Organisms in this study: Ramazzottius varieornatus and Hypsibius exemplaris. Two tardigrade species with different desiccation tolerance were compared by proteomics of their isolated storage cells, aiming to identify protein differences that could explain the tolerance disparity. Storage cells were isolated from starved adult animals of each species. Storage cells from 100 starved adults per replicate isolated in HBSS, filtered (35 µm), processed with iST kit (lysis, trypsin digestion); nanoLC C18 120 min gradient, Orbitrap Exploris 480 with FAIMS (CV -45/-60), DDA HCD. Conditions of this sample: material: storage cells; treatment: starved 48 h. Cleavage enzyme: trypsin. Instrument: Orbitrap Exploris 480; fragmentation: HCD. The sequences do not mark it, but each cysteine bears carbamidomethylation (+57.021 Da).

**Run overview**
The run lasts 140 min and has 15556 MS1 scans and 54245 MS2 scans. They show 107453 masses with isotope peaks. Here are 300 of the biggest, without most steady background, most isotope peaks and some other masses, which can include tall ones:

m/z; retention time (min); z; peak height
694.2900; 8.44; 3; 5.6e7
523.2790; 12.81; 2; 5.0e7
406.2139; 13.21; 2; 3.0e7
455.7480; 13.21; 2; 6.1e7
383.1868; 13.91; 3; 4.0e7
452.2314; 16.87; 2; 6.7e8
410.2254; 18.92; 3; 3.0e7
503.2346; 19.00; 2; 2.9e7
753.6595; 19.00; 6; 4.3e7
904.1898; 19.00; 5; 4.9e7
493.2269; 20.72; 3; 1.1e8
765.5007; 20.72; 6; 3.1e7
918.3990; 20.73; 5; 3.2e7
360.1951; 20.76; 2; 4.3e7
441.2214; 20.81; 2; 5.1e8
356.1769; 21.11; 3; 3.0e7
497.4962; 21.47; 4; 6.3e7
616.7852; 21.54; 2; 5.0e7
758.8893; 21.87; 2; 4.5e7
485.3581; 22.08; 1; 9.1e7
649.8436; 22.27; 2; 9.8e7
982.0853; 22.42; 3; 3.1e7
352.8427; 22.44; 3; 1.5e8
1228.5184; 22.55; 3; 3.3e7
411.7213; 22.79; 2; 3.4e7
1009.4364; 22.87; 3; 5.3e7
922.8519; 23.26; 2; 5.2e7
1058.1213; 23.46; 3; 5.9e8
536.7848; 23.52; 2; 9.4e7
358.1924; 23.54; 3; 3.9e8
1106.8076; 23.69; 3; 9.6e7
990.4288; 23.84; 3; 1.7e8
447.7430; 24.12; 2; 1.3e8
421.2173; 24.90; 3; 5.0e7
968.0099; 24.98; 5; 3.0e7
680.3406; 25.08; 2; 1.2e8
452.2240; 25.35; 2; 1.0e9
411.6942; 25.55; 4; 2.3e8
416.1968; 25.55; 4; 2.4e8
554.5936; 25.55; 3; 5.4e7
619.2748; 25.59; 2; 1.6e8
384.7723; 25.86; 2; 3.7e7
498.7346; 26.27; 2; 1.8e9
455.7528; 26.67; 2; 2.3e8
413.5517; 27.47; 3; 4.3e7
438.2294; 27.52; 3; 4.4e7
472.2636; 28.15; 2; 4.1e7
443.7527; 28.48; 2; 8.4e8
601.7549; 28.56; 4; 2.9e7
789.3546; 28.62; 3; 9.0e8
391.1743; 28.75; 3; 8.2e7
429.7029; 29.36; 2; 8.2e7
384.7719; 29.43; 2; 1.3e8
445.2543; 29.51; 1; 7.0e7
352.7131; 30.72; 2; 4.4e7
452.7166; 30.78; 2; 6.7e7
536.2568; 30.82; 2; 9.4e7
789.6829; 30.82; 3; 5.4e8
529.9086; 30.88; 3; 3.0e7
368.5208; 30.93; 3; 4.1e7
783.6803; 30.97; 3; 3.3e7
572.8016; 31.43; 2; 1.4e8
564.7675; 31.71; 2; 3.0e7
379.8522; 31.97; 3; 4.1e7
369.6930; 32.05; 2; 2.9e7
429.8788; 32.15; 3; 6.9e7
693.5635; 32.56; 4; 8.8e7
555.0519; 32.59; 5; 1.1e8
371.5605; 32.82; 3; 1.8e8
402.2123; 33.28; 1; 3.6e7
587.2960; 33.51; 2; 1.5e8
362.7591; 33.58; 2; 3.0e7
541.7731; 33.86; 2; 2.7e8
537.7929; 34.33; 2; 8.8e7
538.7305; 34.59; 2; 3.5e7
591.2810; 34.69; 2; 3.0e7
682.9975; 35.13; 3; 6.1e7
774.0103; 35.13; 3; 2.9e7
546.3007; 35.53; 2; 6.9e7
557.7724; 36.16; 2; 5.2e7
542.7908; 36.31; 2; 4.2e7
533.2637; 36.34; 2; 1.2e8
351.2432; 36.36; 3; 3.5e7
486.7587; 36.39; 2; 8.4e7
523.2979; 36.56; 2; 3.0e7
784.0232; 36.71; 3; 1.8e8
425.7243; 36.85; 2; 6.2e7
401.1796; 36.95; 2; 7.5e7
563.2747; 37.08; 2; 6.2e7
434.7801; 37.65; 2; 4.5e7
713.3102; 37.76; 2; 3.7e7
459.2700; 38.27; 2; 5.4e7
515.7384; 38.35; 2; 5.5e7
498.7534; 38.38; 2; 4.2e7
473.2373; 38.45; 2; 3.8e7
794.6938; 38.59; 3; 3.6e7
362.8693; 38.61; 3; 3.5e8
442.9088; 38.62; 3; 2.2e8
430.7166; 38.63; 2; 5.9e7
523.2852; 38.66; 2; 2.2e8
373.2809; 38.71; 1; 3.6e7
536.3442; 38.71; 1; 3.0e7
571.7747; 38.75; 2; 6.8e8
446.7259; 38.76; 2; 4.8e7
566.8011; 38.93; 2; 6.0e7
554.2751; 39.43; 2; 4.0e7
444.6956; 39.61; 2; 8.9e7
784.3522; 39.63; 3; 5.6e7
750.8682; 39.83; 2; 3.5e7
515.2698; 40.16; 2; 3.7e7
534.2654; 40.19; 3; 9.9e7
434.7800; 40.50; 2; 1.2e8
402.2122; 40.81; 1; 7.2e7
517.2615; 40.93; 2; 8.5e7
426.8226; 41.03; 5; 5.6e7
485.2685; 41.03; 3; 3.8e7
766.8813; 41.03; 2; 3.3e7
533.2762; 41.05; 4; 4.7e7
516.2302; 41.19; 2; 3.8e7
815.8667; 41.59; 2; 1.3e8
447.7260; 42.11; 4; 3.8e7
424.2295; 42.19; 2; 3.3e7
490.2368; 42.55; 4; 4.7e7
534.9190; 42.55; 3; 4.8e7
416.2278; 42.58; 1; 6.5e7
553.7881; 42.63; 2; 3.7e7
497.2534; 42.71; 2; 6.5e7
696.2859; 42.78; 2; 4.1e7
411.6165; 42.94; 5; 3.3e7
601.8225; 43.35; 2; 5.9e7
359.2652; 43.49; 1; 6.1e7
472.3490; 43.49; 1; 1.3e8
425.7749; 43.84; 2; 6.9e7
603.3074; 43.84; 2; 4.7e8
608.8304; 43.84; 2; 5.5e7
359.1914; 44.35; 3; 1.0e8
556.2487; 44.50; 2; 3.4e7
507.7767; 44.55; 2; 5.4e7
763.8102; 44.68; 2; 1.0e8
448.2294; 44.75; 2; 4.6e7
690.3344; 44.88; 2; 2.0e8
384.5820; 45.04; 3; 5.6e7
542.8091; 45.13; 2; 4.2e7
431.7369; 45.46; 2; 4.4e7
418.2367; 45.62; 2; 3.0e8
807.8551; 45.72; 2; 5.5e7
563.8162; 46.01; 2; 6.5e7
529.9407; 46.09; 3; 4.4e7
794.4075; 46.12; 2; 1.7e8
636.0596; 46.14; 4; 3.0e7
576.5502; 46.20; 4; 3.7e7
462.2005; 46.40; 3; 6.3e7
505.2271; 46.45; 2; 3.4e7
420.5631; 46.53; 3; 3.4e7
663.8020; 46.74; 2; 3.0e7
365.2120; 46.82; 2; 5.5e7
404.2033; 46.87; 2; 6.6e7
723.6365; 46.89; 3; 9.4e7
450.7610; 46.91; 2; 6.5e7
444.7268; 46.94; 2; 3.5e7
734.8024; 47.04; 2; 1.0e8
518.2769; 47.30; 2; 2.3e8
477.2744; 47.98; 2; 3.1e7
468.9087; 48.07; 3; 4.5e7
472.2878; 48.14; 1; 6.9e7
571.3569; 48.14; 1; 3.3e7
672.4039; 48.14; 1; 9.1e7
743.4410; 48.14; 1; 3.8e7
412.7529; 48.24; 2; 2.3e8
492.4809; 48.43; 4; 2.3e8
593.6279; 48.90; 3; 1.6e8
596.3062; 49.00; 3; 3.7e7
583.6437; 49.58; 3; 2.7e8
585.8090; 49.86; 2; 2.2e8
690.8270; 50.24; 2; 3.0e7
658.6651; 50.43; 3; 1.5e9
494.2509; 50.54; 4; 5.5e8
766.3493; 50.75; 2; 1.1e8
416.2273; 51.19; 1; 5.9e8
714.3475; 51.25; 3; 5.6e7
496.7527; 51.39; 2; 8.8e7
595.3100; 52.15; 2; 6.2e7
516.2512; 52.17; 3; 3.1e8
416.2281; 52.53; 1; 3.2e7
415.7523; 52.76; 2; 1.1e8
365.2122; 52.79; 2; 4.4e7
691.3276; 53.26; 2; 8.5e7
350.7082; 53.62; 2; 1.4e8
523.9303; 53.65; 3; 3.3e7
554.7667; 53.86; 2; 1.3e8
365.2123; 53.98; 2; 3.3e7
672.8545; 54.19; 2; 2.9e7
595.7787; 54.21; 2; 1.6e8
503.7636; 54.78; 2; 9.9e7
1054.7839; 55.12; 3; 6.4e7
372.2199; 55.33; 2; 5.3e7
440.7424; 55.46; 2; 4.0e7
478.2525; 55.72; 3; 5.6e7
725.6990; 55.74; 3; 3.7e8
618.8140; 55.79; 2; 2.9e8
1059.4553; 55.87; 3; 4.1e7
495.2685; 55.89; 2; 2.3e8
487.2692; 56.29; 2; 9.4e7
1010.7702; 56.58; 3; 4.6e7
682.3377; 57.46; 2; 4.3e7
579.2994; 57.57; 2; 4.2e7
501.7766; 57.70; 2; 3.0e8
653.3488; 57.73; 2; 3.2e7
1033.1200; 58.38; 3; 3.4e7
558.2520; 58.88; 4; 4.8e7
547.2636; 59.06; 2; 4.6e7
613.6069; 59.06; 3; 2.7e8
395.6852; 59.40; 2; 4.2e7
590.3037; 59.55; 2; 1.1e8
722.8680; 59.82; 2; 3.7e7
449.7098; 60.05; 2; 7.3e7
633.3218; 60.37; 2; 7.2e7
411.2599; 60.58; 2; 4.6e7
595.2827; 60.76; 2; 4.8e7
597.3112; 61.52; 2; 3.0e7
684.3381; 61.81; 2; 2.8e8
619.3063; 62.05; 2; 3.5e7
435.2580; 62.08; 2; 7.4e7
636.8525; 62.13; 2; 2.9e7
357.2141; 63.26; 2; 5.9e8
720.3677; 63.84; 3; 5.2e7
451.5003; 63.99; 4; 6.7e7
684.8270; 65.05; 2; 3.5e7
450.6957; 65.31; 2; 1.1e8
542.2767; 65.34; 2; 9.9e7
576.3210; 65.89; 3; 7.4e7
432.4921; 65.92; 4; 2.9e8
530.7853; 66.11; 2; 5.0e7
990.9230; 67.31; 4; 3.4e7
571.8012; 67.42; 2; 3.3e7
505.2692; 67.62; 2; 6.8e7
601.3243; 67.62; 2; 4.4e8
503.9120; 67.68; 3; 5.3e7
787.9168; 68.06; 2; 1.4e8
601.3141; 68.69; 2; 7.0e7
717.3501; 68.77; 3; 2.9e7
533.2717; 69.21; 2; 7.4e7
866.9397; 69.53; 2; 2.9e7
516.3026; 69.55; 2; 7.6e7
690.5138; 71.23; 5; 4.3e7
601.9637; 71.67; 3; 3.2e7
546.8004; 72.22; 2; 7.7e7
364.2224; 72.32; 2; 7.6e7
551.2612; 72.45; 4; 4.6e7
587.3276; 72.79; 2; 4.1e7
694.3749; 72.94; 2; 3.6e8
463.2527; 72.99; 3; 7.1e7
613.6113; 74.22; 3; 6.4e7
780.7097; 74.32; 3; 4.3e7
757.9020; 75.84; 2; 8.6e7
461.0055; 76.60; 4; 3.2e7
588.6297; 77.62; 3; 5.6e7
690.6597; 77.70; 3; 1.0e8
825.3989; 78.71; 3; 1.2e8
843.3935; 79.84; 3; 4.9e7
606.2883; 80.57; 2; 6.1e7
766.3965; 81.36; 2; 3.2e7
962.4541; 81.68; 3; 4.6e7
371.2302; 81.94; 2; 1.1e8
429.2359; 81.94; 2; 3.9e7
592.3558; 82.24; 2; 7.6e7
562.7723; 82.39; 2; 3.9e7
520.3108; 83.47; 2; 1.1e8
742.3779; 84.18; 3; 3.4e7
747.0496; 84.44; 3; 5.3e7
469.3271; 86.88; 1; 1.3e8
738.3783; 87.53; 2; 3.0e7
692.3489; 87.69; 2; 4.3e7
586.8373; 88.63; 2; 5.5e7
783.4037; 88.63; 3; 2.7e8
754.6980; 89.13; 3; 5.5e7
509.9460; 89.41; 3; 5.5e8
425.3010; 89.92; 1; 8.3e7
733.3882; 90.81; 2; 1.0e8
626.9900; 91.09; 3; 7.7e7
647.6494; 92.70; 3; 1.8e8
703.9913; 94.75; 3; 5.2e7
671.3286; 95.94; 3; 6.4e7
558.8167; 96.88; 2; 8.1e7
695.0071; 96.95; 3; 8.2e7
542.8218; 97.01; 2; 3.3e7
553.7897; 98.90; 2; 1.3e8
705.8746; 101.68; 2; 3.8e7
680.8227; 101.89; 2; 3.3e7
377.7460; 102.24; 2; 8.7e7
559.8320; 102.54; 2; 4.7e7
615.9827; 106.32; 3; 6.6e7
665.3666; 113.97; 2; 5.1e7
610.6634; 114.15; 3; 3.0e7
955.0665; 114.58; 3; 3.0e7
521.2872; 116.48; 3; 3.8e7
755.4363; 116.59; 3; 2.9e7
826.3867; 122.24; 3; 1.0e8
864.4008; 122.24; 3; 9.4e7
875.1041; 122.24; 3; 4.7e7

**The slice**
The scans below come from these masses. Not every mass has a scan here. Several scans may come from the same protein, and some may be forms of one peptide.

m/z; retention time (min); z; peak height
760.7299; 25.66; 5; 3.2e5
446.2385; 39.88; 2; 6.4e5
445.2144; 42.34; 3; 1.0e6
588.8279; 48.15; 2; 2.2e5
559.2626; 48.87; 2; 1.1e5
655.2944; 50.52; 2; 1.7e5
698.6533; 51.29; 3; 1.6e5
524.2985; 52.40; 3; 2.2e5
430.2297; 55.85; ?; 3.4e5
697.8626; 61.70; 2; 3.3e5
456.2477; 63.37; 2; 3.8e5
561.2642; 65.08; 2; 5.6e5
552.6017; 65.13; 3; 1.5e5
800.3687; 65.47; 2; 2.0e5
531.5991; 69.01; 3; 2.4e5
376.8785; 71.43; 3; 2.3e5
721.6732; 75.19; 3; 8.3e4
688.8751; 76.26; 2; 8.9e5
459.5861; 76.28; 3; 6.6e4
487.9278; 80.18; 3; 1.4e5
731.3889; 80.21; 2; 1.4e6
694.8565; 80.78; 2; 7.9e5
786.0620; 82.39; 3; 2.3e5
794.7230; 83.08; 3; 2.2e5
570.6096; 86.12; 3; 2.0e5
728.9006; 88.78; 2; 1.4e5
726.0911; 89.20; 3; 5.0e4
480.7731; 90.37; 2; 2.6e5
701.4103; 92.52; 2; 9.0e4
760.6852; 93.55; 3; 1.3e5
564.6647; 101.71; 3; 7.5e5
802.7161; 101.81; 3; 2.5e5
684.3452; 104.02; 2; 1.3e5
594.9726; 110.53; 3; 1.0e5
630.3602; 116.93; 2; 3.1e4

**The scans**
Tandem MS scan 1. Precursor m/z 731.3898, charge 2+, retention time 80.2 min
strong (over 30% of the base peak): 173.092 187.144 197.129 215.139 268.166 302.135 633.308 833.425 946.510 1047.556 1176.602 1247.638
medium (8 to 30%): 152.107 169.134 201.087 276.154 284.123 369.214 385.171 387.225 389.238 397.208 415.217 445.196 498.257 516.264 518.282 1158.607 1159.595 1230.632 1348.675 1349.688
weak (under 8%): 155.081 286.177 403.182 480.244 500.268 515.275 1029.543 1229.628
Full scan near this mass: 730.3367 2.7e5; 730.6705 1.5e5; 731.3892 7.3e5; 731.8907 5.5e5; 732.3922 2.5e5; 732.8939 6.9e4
Peptide call: LTAETLTVDELEK (99%)
Annotation:
276.154	y2
389.238	y3
518.282	y4
633.308	y5
833.425	y7
946.510	y8
1047.556	y9
1176.602	y10
1247.638	y11
1348.675	y12
215.139	b2
286.177	b3
415.217	b4
516.264	b5
500.268	y4-18
1029.543	y9-18
515.275	y9-18^2
1229.628	y11-18
197.129	b2-18
268.166	b3-18
397.208	b4-18
498.257	b5-18
187.144	a2
387.225	a4
155.081	int. TA-18
173.092	int. TA
201.087	int. AE
284.123	int. TAE-18
302.135	int. TAE
403.182	int. TAET
445.196	int. TVDE
1230.632	y11-18 iso1
1349.688	y12 iso1

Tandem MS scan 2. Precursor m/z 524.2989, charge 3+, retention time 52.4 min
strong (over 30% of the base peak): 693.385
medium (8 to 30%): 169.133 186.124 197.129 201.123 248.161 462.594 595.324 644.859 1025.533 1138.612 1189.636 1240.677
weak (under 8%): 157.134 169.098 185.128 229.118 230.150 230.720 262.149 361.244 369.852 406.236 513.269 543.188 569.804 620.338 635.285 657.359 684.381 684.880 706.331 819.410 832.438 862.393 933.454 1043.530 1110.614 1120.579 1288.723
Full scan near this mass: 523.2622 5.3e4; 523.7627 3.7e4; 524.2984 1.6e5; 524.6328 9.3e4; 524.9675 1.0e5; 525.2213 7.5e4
Peptide call: GKPVSLDRVEELTK (90%)
Annotation:
248.161	y2
361.244	y3
1189.636	y10
595.324	y10^2
1288.723	y11
644.859	y11^2
693.385	y12^2
462.594	y12^3
186.124	b2
230.150	y2-18
684.381	y12-18^2
169.098	b2-17
169.133	int. PV-28
197.129	int. PV
201.123	int. SL
229.118	int. LD
684.880	y12-18^2 iso1

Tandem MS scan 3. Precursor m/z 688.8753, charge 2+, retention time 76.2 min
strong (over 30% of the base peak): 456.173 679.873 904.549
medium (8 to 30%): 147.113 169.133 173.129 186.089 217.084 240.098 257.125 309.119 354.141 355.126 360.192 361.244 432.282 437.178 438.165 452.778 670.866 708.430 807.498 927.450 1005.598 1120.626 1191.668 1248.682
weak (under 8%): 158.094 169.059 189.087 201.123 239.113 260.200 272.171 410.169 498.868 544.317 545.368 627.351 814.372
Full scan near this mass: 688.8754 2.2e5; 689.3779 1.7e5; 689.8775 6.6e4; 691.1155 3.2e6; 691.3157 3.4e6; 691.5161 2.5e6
Peptide call: QGADTPVYLATLK (99%)
Annotation:
147.113	y1
260.200	y2
361.244	y3
432.282	y4
545.368	y5
708.430	y6
807.498	y7
904.549	y8
452.778	y8^2
1005.598	y9
1120.626	y10
1191.668	y11
1248.682	y12
186.089	b2
257.125	b3
169.059	b2-17
239.113	b3-18
240.098	b3-17
354.141	b4-18
355.126	b4-17
456.173	b5-17
814.372	b8-18
927.450	b9-18
158.094	a2
679.873	precursor-18^2
189.087	int. DT-28
217.084	int. DT
360.192	int. PVY
544.317	int. PVYLA

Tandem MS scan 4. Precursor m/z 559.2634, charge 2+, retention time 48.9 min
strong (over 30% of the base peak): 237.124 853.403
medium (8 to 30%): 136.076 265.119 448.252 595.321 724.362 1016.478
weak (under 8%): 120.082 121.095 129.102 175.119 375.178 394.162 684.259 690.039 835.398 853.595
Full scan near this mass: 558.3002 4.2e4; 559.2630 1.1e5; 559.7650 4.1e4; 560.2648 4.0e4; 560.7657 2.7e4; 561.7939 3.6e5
Peptide call: TYEEFATTR (99%)
Annotation:
175.119	y1
448.252	y4
595.321	y5
724.362	y6
853.403	y7
1016.478	y8
265.119	b2
394.162	b3
835.398	y7-18
237.124	a2
120.082	F immonium
136.076	Y immonium

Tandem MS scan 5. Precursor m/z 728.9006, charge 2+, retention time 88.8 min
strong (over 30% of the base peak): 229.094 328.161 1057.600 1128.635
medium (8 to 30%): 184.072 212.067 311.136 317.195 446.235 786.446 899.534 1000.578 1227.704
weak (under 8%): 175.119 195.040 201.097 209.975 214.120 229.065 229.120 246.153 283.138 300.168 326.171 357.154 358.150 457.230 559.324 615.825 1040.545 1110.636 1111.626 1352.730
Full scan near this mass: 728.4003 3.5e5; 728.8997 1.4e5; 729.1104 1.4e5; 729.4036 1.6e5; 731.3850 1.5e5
Peptide call: NNVAGTLNLLEAAR at M+1 (99%)
Annotation:
175.119	y1
246.153	y2
317.195	y3
446.235	y4
559.324	y5
786.446	y7
899.534	y8
1000.578	y9
1057.600	y10
1128.635	y11
1227.704	y12
229.094	b2
328.161	b3
212.067	b2-17
311.136	b3-17
201.097	a2
300.168	a3
214.120	int. NV

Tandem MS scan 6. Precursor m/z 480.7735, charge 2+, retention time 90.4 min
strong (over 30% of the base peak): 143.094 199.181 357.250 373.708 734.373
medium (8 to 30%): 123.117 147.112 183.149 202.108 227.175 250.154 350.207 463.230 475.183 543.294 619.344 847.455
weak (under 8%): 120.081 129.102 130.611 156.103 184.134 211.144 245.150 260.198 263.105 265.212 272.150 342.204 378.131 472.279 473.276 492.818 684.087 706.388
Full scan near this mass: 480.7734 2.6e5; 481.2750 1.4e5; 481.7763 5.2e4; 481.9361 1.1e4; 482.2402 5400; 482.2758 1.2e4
Peptide call: LIDFDPLK (99%)
Annotation:
147.112	y1
260.198	y2
357.250	y3
472.279	y4
619.344	y5
734.373	y6
847.455	y7
227.175	b2
342.204	b3
129.102	y1-18
199.181	a2
183.149	int. PL-28
211.144	int. PL
263.105	int. DF
378.131	int. DFD
475.183	int. DFDP
120.081	F immonium

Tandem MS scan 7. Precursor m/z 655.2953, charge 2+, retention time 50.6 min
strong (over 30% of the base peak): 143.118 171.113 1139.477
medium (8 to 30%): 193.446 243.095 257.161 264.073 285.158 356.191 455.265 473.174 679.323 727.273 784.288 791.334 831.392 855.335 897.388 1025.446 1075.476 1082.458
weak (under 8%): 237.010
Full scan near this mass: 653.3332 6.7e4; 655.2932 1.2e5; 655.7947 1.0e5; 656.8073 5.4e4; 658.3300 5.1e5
Peptide call: no reliable match

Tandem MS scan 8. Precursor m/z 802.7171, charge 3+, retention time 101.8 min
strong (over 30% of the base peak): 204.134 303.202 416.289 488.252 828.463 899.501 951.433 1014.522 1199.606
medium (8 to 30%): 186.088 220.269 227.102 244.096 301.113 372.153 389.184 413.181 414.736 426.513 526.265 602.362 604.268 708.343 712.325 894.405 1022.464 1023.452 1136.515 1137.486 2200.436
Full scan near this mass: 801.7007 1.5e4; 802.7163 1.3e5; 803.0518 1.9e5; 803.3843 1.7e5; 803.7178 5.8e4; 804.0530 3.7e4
Peptide call: SPFGVGYGEGANAGQDAPEWIVGK (98%)
Annotation:
204.134	y2
303.202	y3
416.289	y4
602.362	y5
828.463	y7
414.736	y7^2
899.501	y8
1014.522	y9
1199.606	y11
389.184	b4
488.252	b5
708.343	b7
894.405	b9
951.433	b10
1022.464	b11
1136.515	b12
186.088	int. AN
227.102	int. PE
244.096	int. QD
301.113	int. GQD
372.153	int. EGAN
413.181	int. PEW
526.265	int. PEWI

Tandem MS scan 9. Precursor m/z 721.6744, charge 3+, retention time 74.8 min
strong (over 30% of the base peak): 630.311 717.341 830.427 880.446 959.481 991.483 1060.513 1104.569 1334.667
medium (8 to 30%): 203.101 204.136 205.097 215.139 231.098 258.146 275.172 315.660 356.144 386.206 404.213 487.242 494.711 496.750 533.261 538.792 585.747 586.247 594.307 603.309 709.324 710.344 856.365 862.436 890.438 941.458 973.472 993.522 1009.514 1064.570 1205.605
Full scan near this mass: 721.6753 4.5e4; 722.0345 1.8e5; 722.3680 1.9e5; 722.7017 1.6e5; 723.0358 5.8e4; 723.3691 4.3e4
Peptide call: HIGTEGGGM[Oxidation]DQAISFLAEEGK (90%)
Annotation:
204.136	y2
533.261	y5
880.446	y8
993.522	y9
1064.570	y10
709.324	b8
856.365	b9
585.747	b12^2
862.436	y8-18
586.247	b12^2 iso1

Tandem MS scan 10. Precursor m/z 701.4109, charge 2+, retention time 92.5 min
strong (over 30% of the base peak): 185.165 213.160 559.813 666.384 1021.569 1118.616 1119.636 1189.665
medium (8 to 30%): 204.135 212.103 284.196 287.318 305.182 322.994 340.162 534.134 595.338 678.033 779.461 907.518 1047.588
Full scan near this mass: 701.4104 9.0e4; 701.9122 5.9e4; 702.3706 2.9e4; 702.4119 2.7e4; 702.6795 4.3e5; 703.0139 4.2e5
Peptide call: VLAPNQLFTITGK (99%)
Annotation:
204.135	y2
305.182	y3
666.384	y6
779.461	y7
907.518	y8
1021.569	y9
1118.616	y10
559.813	y10^2
1189.665	y11
595.338	y11^2
213.160	b2
284.196	b3
185.165	a2
212.103	int. PN
340.162	int. PNQ

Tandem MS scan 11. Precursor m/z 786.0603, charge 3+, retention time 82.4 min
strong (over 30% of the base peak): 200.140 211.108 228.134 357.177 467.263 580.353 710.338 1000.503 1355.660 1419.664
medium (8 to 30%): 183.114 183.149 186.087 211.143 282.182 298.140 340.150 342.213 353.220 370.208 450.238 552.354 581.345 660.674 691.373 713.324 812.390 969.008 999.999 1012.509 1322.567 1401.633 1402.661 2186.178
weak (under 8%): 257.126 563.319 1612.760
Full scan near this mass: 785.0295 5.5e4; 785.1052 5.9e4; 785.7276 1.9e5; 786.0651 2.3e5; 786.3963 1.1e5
Peptide call: NLEPLAANIPYM[Oxidation]TVVGNHEEK at M+1 (85%); alternatively other (15%)
Annotation:
713.324	y6
812.390	y7
1012.509	y9
1419.664	y12
710.338	y12^2
999.999	y18^2
228.134	b2
357.177	b3
1355.660	y12-64
211.108	b2-17
340.150	b3-17
691.373	b7-18
200.140	a2
183.149	int. PL-28
186.087	int. AN
211.143	int. PL
257.126	int. AAN
282.182	int. PLA
353.220	int. PLAA
370.208	int. LAAN
467.263	int. PLAAN
1000.503	y18^2 iso1

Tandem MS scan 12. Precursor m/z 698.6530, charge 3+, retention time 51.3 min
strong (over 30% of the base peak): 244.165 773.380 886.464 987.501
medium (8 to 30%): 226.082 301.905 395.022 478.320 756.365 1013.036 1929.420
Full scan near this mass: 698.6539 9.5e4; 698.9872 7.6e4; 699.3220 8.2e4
Peptide call: ENSTDLDSSSATINSQAEPK (60%); alternatively other (40%)
Annotation:
244.165	y2
773.380	y7
886.464	y8
987.501	y9
756.365	y7-17
226.082	b2-18

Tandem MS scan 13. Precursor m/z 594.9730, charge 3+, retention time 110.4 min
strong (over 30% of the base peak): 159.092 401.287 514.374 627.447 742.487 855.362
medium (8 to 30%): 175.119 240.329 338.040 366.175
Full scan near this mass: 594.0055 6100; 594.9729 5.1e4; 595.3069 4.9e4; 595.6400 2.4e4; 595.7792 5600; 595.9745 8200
Peptide call: DLHASDESWDILILR (99%)
Annotation:
175.119	y1
401.287	y3
514.374	y4
627.447	y5
742.487	y6
366.175	b3
855.362	b8
159.092	W immonium

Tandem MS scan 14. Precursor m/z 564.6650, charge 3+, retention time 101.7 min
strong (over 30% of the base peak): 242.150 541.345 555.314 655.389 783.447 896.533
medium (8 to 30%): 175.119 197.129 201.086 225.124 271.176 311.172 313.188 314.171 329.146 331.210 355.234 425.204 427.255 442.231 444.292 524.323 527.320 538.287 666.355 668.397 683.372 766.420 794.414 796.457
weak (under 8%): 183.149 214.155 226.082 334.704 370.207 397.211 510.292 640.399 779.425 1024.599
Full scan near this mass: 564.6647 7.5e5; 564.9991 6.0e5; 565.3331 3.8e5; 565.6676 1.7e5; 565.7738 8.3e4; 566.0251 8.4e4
Peptide call: IQAELLQLQNPLGVR (99%)
Annotation:
175.119	y1
331.210	y3
444.292	y4
541.345	y5
271.176	y5^2
655.389	y6
783.447	y7
896.533	y8
1024.599	y9
242.150	b2
313.188	b3
442.231	b4
555.314	b5
668.397	b6
796.457	b7
524.323	y5-17
766.420	y7-17
225.124	b2-17
425.204	b4-17
538.287	b5-17
779.425	b7-17
214.155	a2
527.320	a5
640.399	a6
201.086	int. AE
314.171	int. AEL
329.146	int. QAE
355.234	int. LLQ
370.207	int. QLQ
427.255	int. AELL

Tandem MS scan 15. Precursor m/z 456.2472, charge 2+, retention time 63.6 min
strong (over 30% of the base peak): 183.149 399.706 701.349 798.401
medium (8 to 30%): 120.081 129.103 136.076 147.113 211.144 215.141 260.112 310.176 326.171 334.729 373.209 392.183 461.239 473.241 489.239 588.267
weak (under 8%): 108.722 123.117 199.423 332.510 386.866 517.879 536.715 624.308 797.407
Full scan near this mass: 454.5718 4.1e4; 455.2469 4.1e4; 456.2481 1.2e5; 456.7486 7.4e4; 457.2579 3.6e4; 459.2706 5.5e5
Peptide call: LPLDYYK (99%)
Annotation:
147.113	y1
310.176	y2
473.241	y3
588.267	y4
701.349	y5
798.401	y6
399.706	y6^2
211.144	b2
129.103	y1-18
183.149	a2
326.171	int. PLD
392.183	int. LDY
136.076	Y immonium

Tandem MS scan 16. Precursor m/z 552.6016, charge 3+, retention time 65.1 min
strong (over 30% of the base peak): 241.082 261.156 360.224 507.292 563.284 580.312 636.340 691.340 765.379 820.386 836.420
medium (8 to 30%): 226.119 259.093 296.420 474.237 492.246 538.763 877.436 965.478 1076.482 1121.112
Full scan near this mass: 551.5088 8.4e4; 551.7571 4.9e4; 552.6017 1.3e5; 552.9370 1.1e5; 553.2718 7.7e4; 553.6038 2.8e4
Peptide call: KFDTAQEAEEFVNK (99%)
Annotation:
261.156	y2
360.224	y3
507.292	y4
636.340	y5
765.379	y6
836.420	y7
492.246	b4
563.284	b5
691.340	b6
820.386	b7
1076.482	y9-17
474.237	b4-18
241.082	int. EE-18
259.093	int. EE

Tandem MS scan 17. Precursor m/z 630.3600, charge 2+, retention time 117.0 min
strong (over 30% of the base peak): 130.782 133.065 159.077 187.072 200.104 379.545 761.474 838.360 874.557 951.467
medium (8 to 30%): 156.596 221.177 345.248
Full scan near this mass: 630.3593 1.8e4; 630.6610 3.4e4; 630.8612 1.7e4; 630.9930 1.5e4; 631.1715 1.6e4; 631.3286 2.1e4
Peptide call: DAAQIFNIVLR (85%); alternatively other (15%)
Annotation:
761.474	y6
874.557	y7
187.072	b2
159.077	a2
200.104	int. AQ

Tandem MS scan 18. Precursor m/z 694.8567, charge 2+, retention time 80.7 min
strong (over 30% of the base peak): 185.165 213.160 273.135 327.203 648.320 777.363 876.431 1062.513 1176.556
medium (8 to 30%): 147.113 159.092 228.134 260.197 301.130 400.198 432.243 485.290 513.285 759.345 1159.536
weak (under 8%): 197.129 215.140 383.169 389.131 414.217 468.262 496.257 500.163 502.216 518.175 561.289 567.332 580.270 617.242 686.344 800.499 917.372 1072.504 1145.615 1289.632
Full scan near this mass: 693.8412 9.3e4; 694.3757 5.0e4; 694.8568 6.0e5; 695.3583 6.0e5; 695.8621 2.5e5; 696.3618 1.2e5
Peptide call: VLNWVESEGDLK (99%)
Annotation:
147.113	y1
260.197	y2
432.243	y4
561.289	y5
648.320	y6
777.363	y7
876.431	y8
1062.513	y9
1176.556	y10
1289.632	y11
213.160	b2
327.203	b3
513.285	b4
1159.536	y10-17
580.270	y10-17^2
496.257	b4-17
185.165	a2
485.290	a4
686.344	precursor-17^2
228.134	int. LN
273.135	int. NW-28
301.130	int. NW
389.131	int. SEGD
400.198	int. NWV
414.217	int. LNW
159.092	W immonium

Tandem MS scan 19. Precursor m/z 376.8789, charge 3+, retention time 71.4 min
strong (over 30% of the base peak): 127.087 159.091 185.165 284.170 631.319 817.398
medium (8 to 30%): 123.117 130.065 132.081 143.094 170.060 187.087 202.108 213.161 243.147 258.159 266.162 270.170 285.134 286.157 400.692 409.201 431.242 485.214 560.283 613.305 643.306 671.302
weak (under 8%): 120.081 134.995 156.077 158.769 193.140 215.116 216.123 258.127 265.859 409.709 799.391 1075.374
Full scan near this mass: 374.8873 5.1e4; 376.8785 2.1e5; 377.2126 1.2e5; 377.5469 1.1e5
Peptide call: VLVWAEFHK (99%)
Annotation:
284.170	y2
431.242	y3
216.123	y3^2
560.283	y4
631.319	y5
817.398	y6
409.201	y6^2
213.161	b2
266.162	y2-18
613.305	y5-18
799.391	y6-18
400.692	y6-17^2
185.165	a2
258.159	int. VW-28
285.134	int. FH
286.157	int. VW
485.214	int. AEFH
120.081	F immonium
159.091	W immonium

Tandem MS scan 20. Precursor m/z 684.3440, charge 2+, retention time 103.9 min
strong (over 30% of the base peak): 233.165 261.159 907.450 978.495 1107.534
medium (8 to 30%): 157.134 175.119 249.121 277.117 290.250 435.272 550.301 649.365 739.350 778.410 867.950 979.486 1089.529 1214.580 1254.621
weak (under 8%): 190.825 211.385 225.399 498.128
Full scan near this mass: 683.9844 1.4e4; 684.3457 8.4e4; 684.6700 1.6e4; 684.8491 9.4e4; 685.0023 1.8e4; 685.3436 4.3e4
Peptide call: LFEAEEVDLFR (99%)
Annotation:
175.119	y1
435.272	y3
550.301	y4
649.365	y5
778.410	y6
907.450	y7
978.495	y8
1107.534	y9
1254.621	y10
261.159	b2
1089.529	y9-18
233.165	a2
277.117	int. FE

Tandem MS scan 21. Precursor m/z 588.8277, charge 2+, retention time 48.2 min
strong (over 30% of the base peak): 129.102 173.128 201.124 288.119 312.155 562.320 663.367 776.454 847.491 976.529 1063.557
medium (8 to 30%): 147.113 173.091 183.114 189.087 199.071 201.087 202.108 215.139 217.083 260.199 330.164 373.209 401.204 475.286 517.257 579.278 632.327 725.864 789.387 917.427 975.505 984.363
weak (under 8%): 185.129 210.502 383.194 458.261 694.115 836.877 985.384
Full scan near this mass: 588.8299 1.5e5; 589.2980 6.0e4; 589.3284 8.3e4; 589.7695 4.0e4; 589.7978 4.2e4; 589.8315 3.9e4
Peptide call: ISEAITSSQLK (99%)
Annotation:
147.113	y1
260.199	y2
475.286	y4
562.320	y5
663.367	y6
776.454	y7
847.491	y8
976.529	y9
1063.557	y10
201.124	b2
330.164	b3
401.204	b4
789.387	b8
129.102	y1-18
458.261	y4-17
183.114	b2-18
312.155	b3-18
383.194	b4-18
173.128	a2
373.209	a4
173.091	int. EA-28
185.129	int. AI
189.087	int. TS
199.071	int. SE-18
201.087	int. EA
215.139	int. IT
217.083	int. SE
288.119	int. SEA

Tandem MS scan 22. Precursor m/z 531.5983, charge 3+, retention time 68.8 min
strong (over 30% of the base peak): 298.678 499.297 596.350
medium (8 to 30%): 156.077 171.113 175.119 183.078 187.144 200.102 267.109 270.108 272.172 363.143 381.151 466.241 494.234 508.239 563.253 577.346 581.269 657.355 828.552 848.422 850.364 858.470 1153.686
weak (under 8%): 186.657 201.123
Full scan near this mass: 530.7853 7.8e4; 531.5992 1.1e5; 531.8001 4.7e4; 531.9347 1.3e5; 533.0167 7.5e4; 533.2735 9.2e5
Peptide call: EHNISPGDFPNLPR (99%)
Annotation:
175.119	y1
272.172	y2
499.297	y4
596.350	y5
298.678	y5^2
267.109	b2
381.151	b3
494.234	b4
581.269	b5
850.364	b8
363.143	b3-18
563.253	b5-18
466.241	a4
201.123	int. IS
270.108	int. PGD

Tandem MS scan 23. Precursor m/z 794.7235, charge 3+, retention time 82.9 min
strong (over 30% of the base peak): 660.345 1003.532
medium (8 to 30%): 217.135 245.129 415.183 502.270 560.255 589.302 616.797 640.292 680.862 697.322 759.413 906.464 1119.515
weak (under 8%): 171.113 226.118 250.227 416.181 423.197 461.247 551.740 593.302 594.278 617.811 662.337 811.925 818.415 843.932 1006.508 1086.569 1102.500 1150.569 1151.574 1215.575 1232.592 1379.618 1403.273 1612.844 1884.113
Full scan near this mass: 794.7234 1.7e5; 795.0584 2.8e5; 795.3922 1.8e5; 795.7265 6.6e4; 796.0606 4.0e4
Peptide call: IGEDPQGPPNNLM[Oxidation]PFVAQTAGGR (99%)
Annotation:
461.247	y5
589.302	y6
660.345	y7
759.413	y8
1003.532	y10
502.270	y10^2
1150.569	y11
171.113	b2
415.183	b4
640.292	b6
697.322	b7
1119.515	b11
1232.592	b12
1379.618	b13
1086.569	y11-64
1215.575	b12-17
217.135	int. PF-28
226.118	int. PQ
245.129	int. PF
423.197	int. PPNN

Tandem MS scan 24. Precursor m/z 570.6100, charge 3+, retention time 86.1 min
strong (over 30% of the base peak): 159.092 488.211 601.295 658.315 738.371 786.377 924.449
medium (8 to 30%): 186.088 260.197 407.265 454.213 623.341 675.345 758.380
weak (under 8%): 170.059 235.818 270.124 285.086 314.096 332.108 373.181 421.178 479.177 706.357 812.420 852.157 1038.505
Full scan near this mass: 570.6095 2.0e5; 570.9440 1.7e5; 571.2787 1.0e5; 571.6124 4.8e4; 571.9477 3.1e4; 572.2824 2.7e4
Peptide call: RTDDIGQWDSEFLK (99%)
Annotation:
260.197	y2
407.265	y3
623.341	y5
738.371	y6
924.449	y7
373.181	b3
488.211	b4
601.295	b5
658.315	b6
786.377	b7
454.213	y7-17^2
758.380	a7
186.088	int. GQ
314.096	int. TDD-18
332.108	int. TDD
479.177	int. DSEF
159.092	W immonium

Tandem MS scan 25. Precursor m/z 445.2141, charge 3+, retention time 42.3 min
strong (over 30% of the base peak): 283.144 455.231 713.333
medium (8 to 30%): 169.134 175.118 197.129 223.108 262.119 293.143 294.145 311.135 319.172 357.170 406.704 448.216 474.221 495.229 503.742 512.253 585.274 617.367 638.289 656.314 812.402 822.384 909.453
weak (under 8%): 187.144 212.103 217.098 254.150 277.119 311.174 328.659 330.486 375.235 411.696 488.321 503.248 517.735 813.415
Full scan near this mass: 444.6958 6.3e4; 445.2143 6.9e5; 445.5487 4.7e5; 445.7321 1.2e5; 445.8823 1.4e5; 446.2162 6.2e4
Peptide call: YFNPVGAHESGR (99%)
Annotation:
175.118	y1
319.172	y3
448.216	y4
585.274	y5
293.143	y5^2
656.314	y6
328.659	y6^2
713.333	y7
357.170	y7^2
812.402	y8
406.704	y8^2
909.453	y9
455.231	y9^2
512.253	y10^2
311.135	b2
503.248	y10-18^2
503.742	y10-17^2
283.144	a2
169.134	int. PV-28
197.129	int. PV
212.103	int. NP
254.150	int. PVG
262.119	int. FN
311.174	int. NPV

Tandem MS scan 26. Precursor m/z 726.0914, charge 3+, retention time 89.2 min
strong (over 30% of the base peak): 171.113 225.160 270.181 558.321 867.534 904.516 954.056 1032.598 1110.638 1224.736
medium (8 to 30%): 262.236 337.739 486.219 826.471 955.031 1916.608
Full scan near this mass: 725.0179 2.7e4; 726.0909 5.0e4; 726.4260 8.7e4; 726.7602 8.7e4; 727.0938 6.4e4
Peptide call: IGVVGVEEAVIDKPVLPSQVK (90%)
Annotation:
558.321	y5
867.534	y8
826.471	y15^2
904.516	y17^2
954.056	y18^2
171.113	b2
270.181	b3

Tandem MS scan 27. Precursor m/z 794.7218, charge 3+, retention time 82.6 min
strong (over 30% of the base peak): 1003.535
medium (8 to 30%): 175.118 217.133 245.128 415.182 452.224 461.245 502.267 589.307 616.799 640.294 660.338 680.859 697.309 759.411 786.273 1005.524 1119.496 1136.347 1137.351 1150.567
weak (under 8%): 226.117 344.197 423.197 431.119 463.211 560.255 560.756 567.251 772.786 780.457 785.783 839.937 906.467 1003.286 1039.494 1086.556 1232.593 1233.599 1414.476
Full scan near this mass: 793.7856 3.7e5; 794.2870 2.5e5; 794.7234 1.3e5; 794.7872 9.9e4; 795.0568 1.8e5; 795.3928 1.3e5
Same precursor as scan 23 and at about the same time. The peaks in common include scan 23's b12, y5, y6, y7, y8, y10, y10^2 and y11.
Peptide call: IGEDPQGPPNNLM[Oxidation]PFVAQTAGGR (99%)
Annotation:
175.118	y1
461.245	y5
589.307	y6
660.338	y7
759.411	y8
906.467	y9
1003.535	y10
502.267	y10^2
1150.567	y11
415.182	b4
640.294	b6
697.309	b7
1119.496	b11
1232.593	b12
217.133	int. PF-28
226.117	int. PQ
245.128	int. PF
344.197	int. PFV
423.197	int. PPNN
1233.599	b12 iso1

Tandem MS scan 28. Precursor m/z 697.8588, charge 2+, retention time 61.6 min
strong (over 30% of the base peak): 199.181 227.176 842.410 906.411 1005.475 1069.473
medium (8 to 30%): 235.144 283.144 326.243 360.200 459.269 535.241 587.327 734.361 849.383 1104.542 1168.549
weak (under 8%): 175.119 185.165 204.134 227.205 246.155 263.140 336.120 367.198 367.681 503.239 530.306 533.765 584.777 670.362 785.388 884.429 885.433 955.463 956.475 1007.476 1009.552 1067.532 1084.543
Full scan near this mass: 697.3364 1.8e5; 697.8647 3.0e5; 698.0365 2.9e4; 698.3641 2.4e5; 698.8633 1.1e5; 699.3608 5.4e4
Peptide call: LLVYGDM[Oxidation]GAVNAR (99%)
Annotation:
175.119	y1
246.155	y2
360.200	y3
459.269	y4
530.306	y5
587.327	y6
734.361	y7
367.681	y7^2
849.383	y8
906.411	y9
1069.473	y10
535.241	y10^2
1168.549	y11
584.777	y11^2
227.176	b2
326.243	b3
670.362	y7-64
785.388	y8-64
842.410	y9-64
1005.475	y10-64
503.239	y10-64^2
1104.542	y11-64
199.181	a2
235.144	int. VY-28
263.140	int. VY
336.120	int. YGD

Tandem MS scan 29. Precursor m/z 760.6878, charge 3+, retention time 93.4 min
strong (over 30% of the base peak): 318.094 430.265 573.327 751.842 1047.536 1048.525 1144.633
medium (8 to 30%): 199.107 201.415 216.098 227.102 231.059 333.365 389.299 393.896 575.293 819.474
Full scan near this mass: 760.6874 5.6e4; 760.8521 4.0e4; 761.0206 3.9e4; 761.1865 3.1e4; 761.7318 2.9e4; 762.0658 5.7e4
Peptide call: not identified

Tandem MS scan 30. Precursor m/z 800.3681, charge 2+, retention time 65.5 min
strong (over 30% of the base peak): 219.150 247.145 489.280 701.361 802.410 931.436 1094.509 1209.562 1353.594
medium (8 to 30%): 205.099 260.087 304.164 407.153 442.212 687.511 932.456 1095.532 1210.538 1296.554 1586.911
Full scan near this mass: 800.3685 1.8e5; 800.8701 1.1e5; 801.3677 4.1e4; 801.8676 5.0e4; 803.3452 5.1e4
Peptide call: VFGSDYETPDGTGVR (99%)
Annotation:
489.280	y5
701.361	y7
802.410	y8
931.436	y9
1094.509	y10
1209.562	y11
1296.554	y12
1353.594	y13
247.145	b2
304.164	b3
219.150	a2
205.099	int. FG
260.087	int. GSD

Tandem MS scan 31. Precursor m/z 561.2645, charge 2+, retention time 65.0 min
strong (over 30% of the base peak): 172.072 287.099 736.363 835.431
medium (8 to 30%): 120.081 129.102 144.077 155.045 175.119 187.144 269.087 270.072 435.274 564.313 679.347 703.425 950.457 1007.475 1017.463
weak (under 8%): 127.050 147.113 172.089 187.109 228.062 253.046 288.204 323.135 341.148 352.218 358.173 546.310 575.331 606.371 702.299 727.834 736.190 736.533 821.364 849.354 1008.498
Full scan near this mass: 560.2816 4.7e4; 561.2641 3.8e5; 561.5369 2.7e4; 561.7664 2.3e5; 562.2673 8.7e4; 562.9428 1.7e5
Peptide call: NGDVGDEFLR (99%)
Annotation:
175.119	y1
288.204	y2
435.274	y3
564.313	y4
679.347	y5
736.363	y6
835.431	y7
950.457	y8
1007.475	y9
172.072	b2
287.099	b3
546.310	y4-18
155.045	b2-17
269.087	b3-18
270.072	b3-17
144.077	a2
120.081	F immonium

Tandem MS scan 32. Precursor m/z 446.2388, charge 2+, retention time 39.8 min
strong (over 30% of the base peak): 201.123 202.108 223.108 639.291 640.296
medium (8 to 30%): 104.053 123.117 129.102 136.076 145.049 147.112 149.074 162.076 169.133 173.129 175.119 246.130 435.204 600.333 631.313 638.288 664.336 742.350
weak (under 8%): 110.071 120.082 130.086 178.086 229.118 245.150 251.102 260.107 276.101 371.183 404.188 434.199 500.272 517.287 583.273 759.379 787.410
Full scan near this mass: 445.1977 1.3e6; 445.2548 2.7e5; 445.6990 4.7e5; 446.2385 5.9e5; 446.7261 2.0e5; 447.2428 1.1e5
Peptide call: none found

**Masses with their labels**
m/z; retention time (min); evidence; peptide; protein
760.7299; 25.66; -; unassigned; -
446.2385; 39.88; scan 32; unassigned; -
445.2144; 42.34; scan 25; YFNPVGAHESGR; UDP-glucose 4-epimerase (A0A1D1VKY0)
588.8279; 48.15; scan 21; ISEAITSSQLK; LolA-like domain-containing protein (A0A1D1VXK2)
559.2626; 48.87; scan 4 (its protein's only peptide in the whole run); TYEEFATTR; Uncharacterized protein (A0A1D1VET1) (rests on one peptide)
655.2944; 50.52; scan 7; unassigned; -
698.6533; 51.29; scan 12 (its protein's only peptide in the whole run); ENSTDLDSSSATINSQAEPK (uncertain); Uncharacterized protein (A0A1D1VWG2), if the peptide is right (rests on one peptide)
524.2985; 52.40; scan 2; GKPVSLDRVEELTK; UDP-glucose 4-epimerase (A0A1D1VKY0)
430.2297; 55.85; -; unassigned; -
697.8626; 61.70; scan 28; LLVYGDM[Oxidation]GAVNAR; Purple acid phosphatase (A0A1D1VKD8)
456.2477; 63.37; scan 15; LPLDYYK; UDP-glucose 4-epimerase (A0A1D1VKY0)
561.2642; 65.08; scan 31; NGDVGDEFLR; Purple acid phosphatase (A0A1D1VKD8)
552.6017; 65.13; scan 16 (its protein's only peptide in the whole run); KFDTAQEAEEFVNK; ribonuclease H (A0A1D1VQU7) (rests on one peptide)
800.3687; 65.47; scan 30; VFGSDYETPDGTGVR; UDP-glucose 4-epimerase (A0A1D1VKY0)
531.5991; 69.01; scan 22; EHNISPGDFPNLPR; EHD1 (A0A1D1UTN8)
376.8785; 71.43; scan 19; VLVWAEFHK; Skp1-related protein (A0A1D1VIV7)
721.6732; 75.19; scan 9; HIGTEGGGM[Oxidation]DQAISFLAEEGK; Galactokinase (A0A1D1UPL0)
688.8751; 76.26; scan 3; QGADTPVYLATLK; carbonyl reductase (NADPH) (A0A1D1UFP4)
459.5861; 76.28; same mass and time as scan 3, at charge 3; QGADTPVYLATLK; carbonyl reductase (NADPH) (A0A1D1UFP4)
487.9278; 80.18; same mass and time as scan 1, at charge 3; LTAETLTVDELEK; carbonyl reductase (NADPH) (A0A1D1UFP4)
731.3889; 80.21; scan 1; LTAETLTVDELEK; carbonyl reductase (NADPH) (A0A1D1UFP4)
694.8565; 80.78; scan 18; VLNWVESEGDLK; carbonyl reductase (NADPH) (A0A1D1UFP4)
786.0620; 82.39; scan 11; NLEPLAANIPYM[Oxidation]TVVGNHEEK at M+1; Purple acid phosphatase (A0A1D1VKD8)
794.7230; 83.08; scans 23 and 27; IGEDPQGPPNNLM[Oxidation]PFVAQTAGGR; UDP-glucose 4-epimerase (A0A1D1VKY0)
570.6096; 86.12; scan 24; RTDDIGQWDSEFLK; Skp1-related protein (A0A1D1VIV7)
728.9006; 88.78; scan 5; NNVAGTLNLLEAAR at M+1; UDP-glucose 4-epimerase (A0A1D1VKY0)
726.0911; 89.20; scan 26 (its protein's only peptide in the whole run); IGVVGVEEAVIDKPVLPSQVK; Phosphorylase b kinase regulatory subunit (A0A1D1VHQ5) (rests on one peptide)
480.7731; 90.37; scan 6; LIDFDPLK; Galactokinase (A0A1D1UPL0)
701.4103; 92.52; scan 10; VLAPNQLFTITGK; LolA-like domain-containing protein (A0A1D1VXK2)
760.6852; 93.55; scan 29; unassigned; -
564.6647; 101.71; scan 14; IQAELLQLQNPLGVR; Uncharacterized protein (A0A1D1VSQ2)
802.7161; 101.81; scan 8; SPFGVGYGEGANAGQDAPEWIVGK; EHD1 (A0A1D1UTN8)
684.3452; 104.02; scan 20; LFEAEEVDLFR; EHD1 (A0A1D1UTN8)
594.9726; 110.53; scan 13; DLHASDESWDILILR; UDP-glucose 4-epimerase (A0A1D1VKY0)
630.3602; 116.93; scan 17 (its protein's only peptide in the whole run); DAAQIFNIVLR; Uncharacterized protein (A0A1D1VAA1) (rests on one peptide)

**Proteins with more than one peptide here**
- Scans 1, 3 and 18: 3 peptides of carbonyl reductase (NADPH) (RvY_01265, A0A1D1UFP4). These scans cover residues 166-178, 254-266 and 281-292 of its 295 residues.
- Scans 2, 5, 13, 15, 23, 25, 27 and 30: 7 peptides of UDP-glucose 4-epimerase (RvY_12865-1, A0A1D1VKY0). These scans cover residues 49-62, 105-125, 176-225 and 231-245 of its 352 residues.
- Scans 6 and 9: 2 peptides of Galactokinase (RvY_00854-1, A0A1D1UPL0). These scans cover residues 180-200 and 203-210 of its 473 residues.
- Scans 8, 20 and 22: 3 peptides of EHD1 (RvY_04854-1, A0A1D1UTN8). These scans cover residues 270-280, 345-358 and 421-444 of its 544 residues.
- Scans 10 and 21: 2 peptides of LolA-like domain-containing protein (RvY_14127-1, A0A1D1VXK2). These scans cover residues 131-143 and 345-355 of its 789 residues.
- Scans 11, 28 and 31: 3 peptides of Purple acid phosphatase (RvY_10399-1, A0A1D1VKD8). These scans cover residues 138-150 and 181-211 of its 489 residues.
- Scans 19 and 24: 2 peptides of Skp1-related protein (RvY_09932-1, A0A1D1VIV7). These scans cover residues 65-73 and 88-101 of its 175 residues.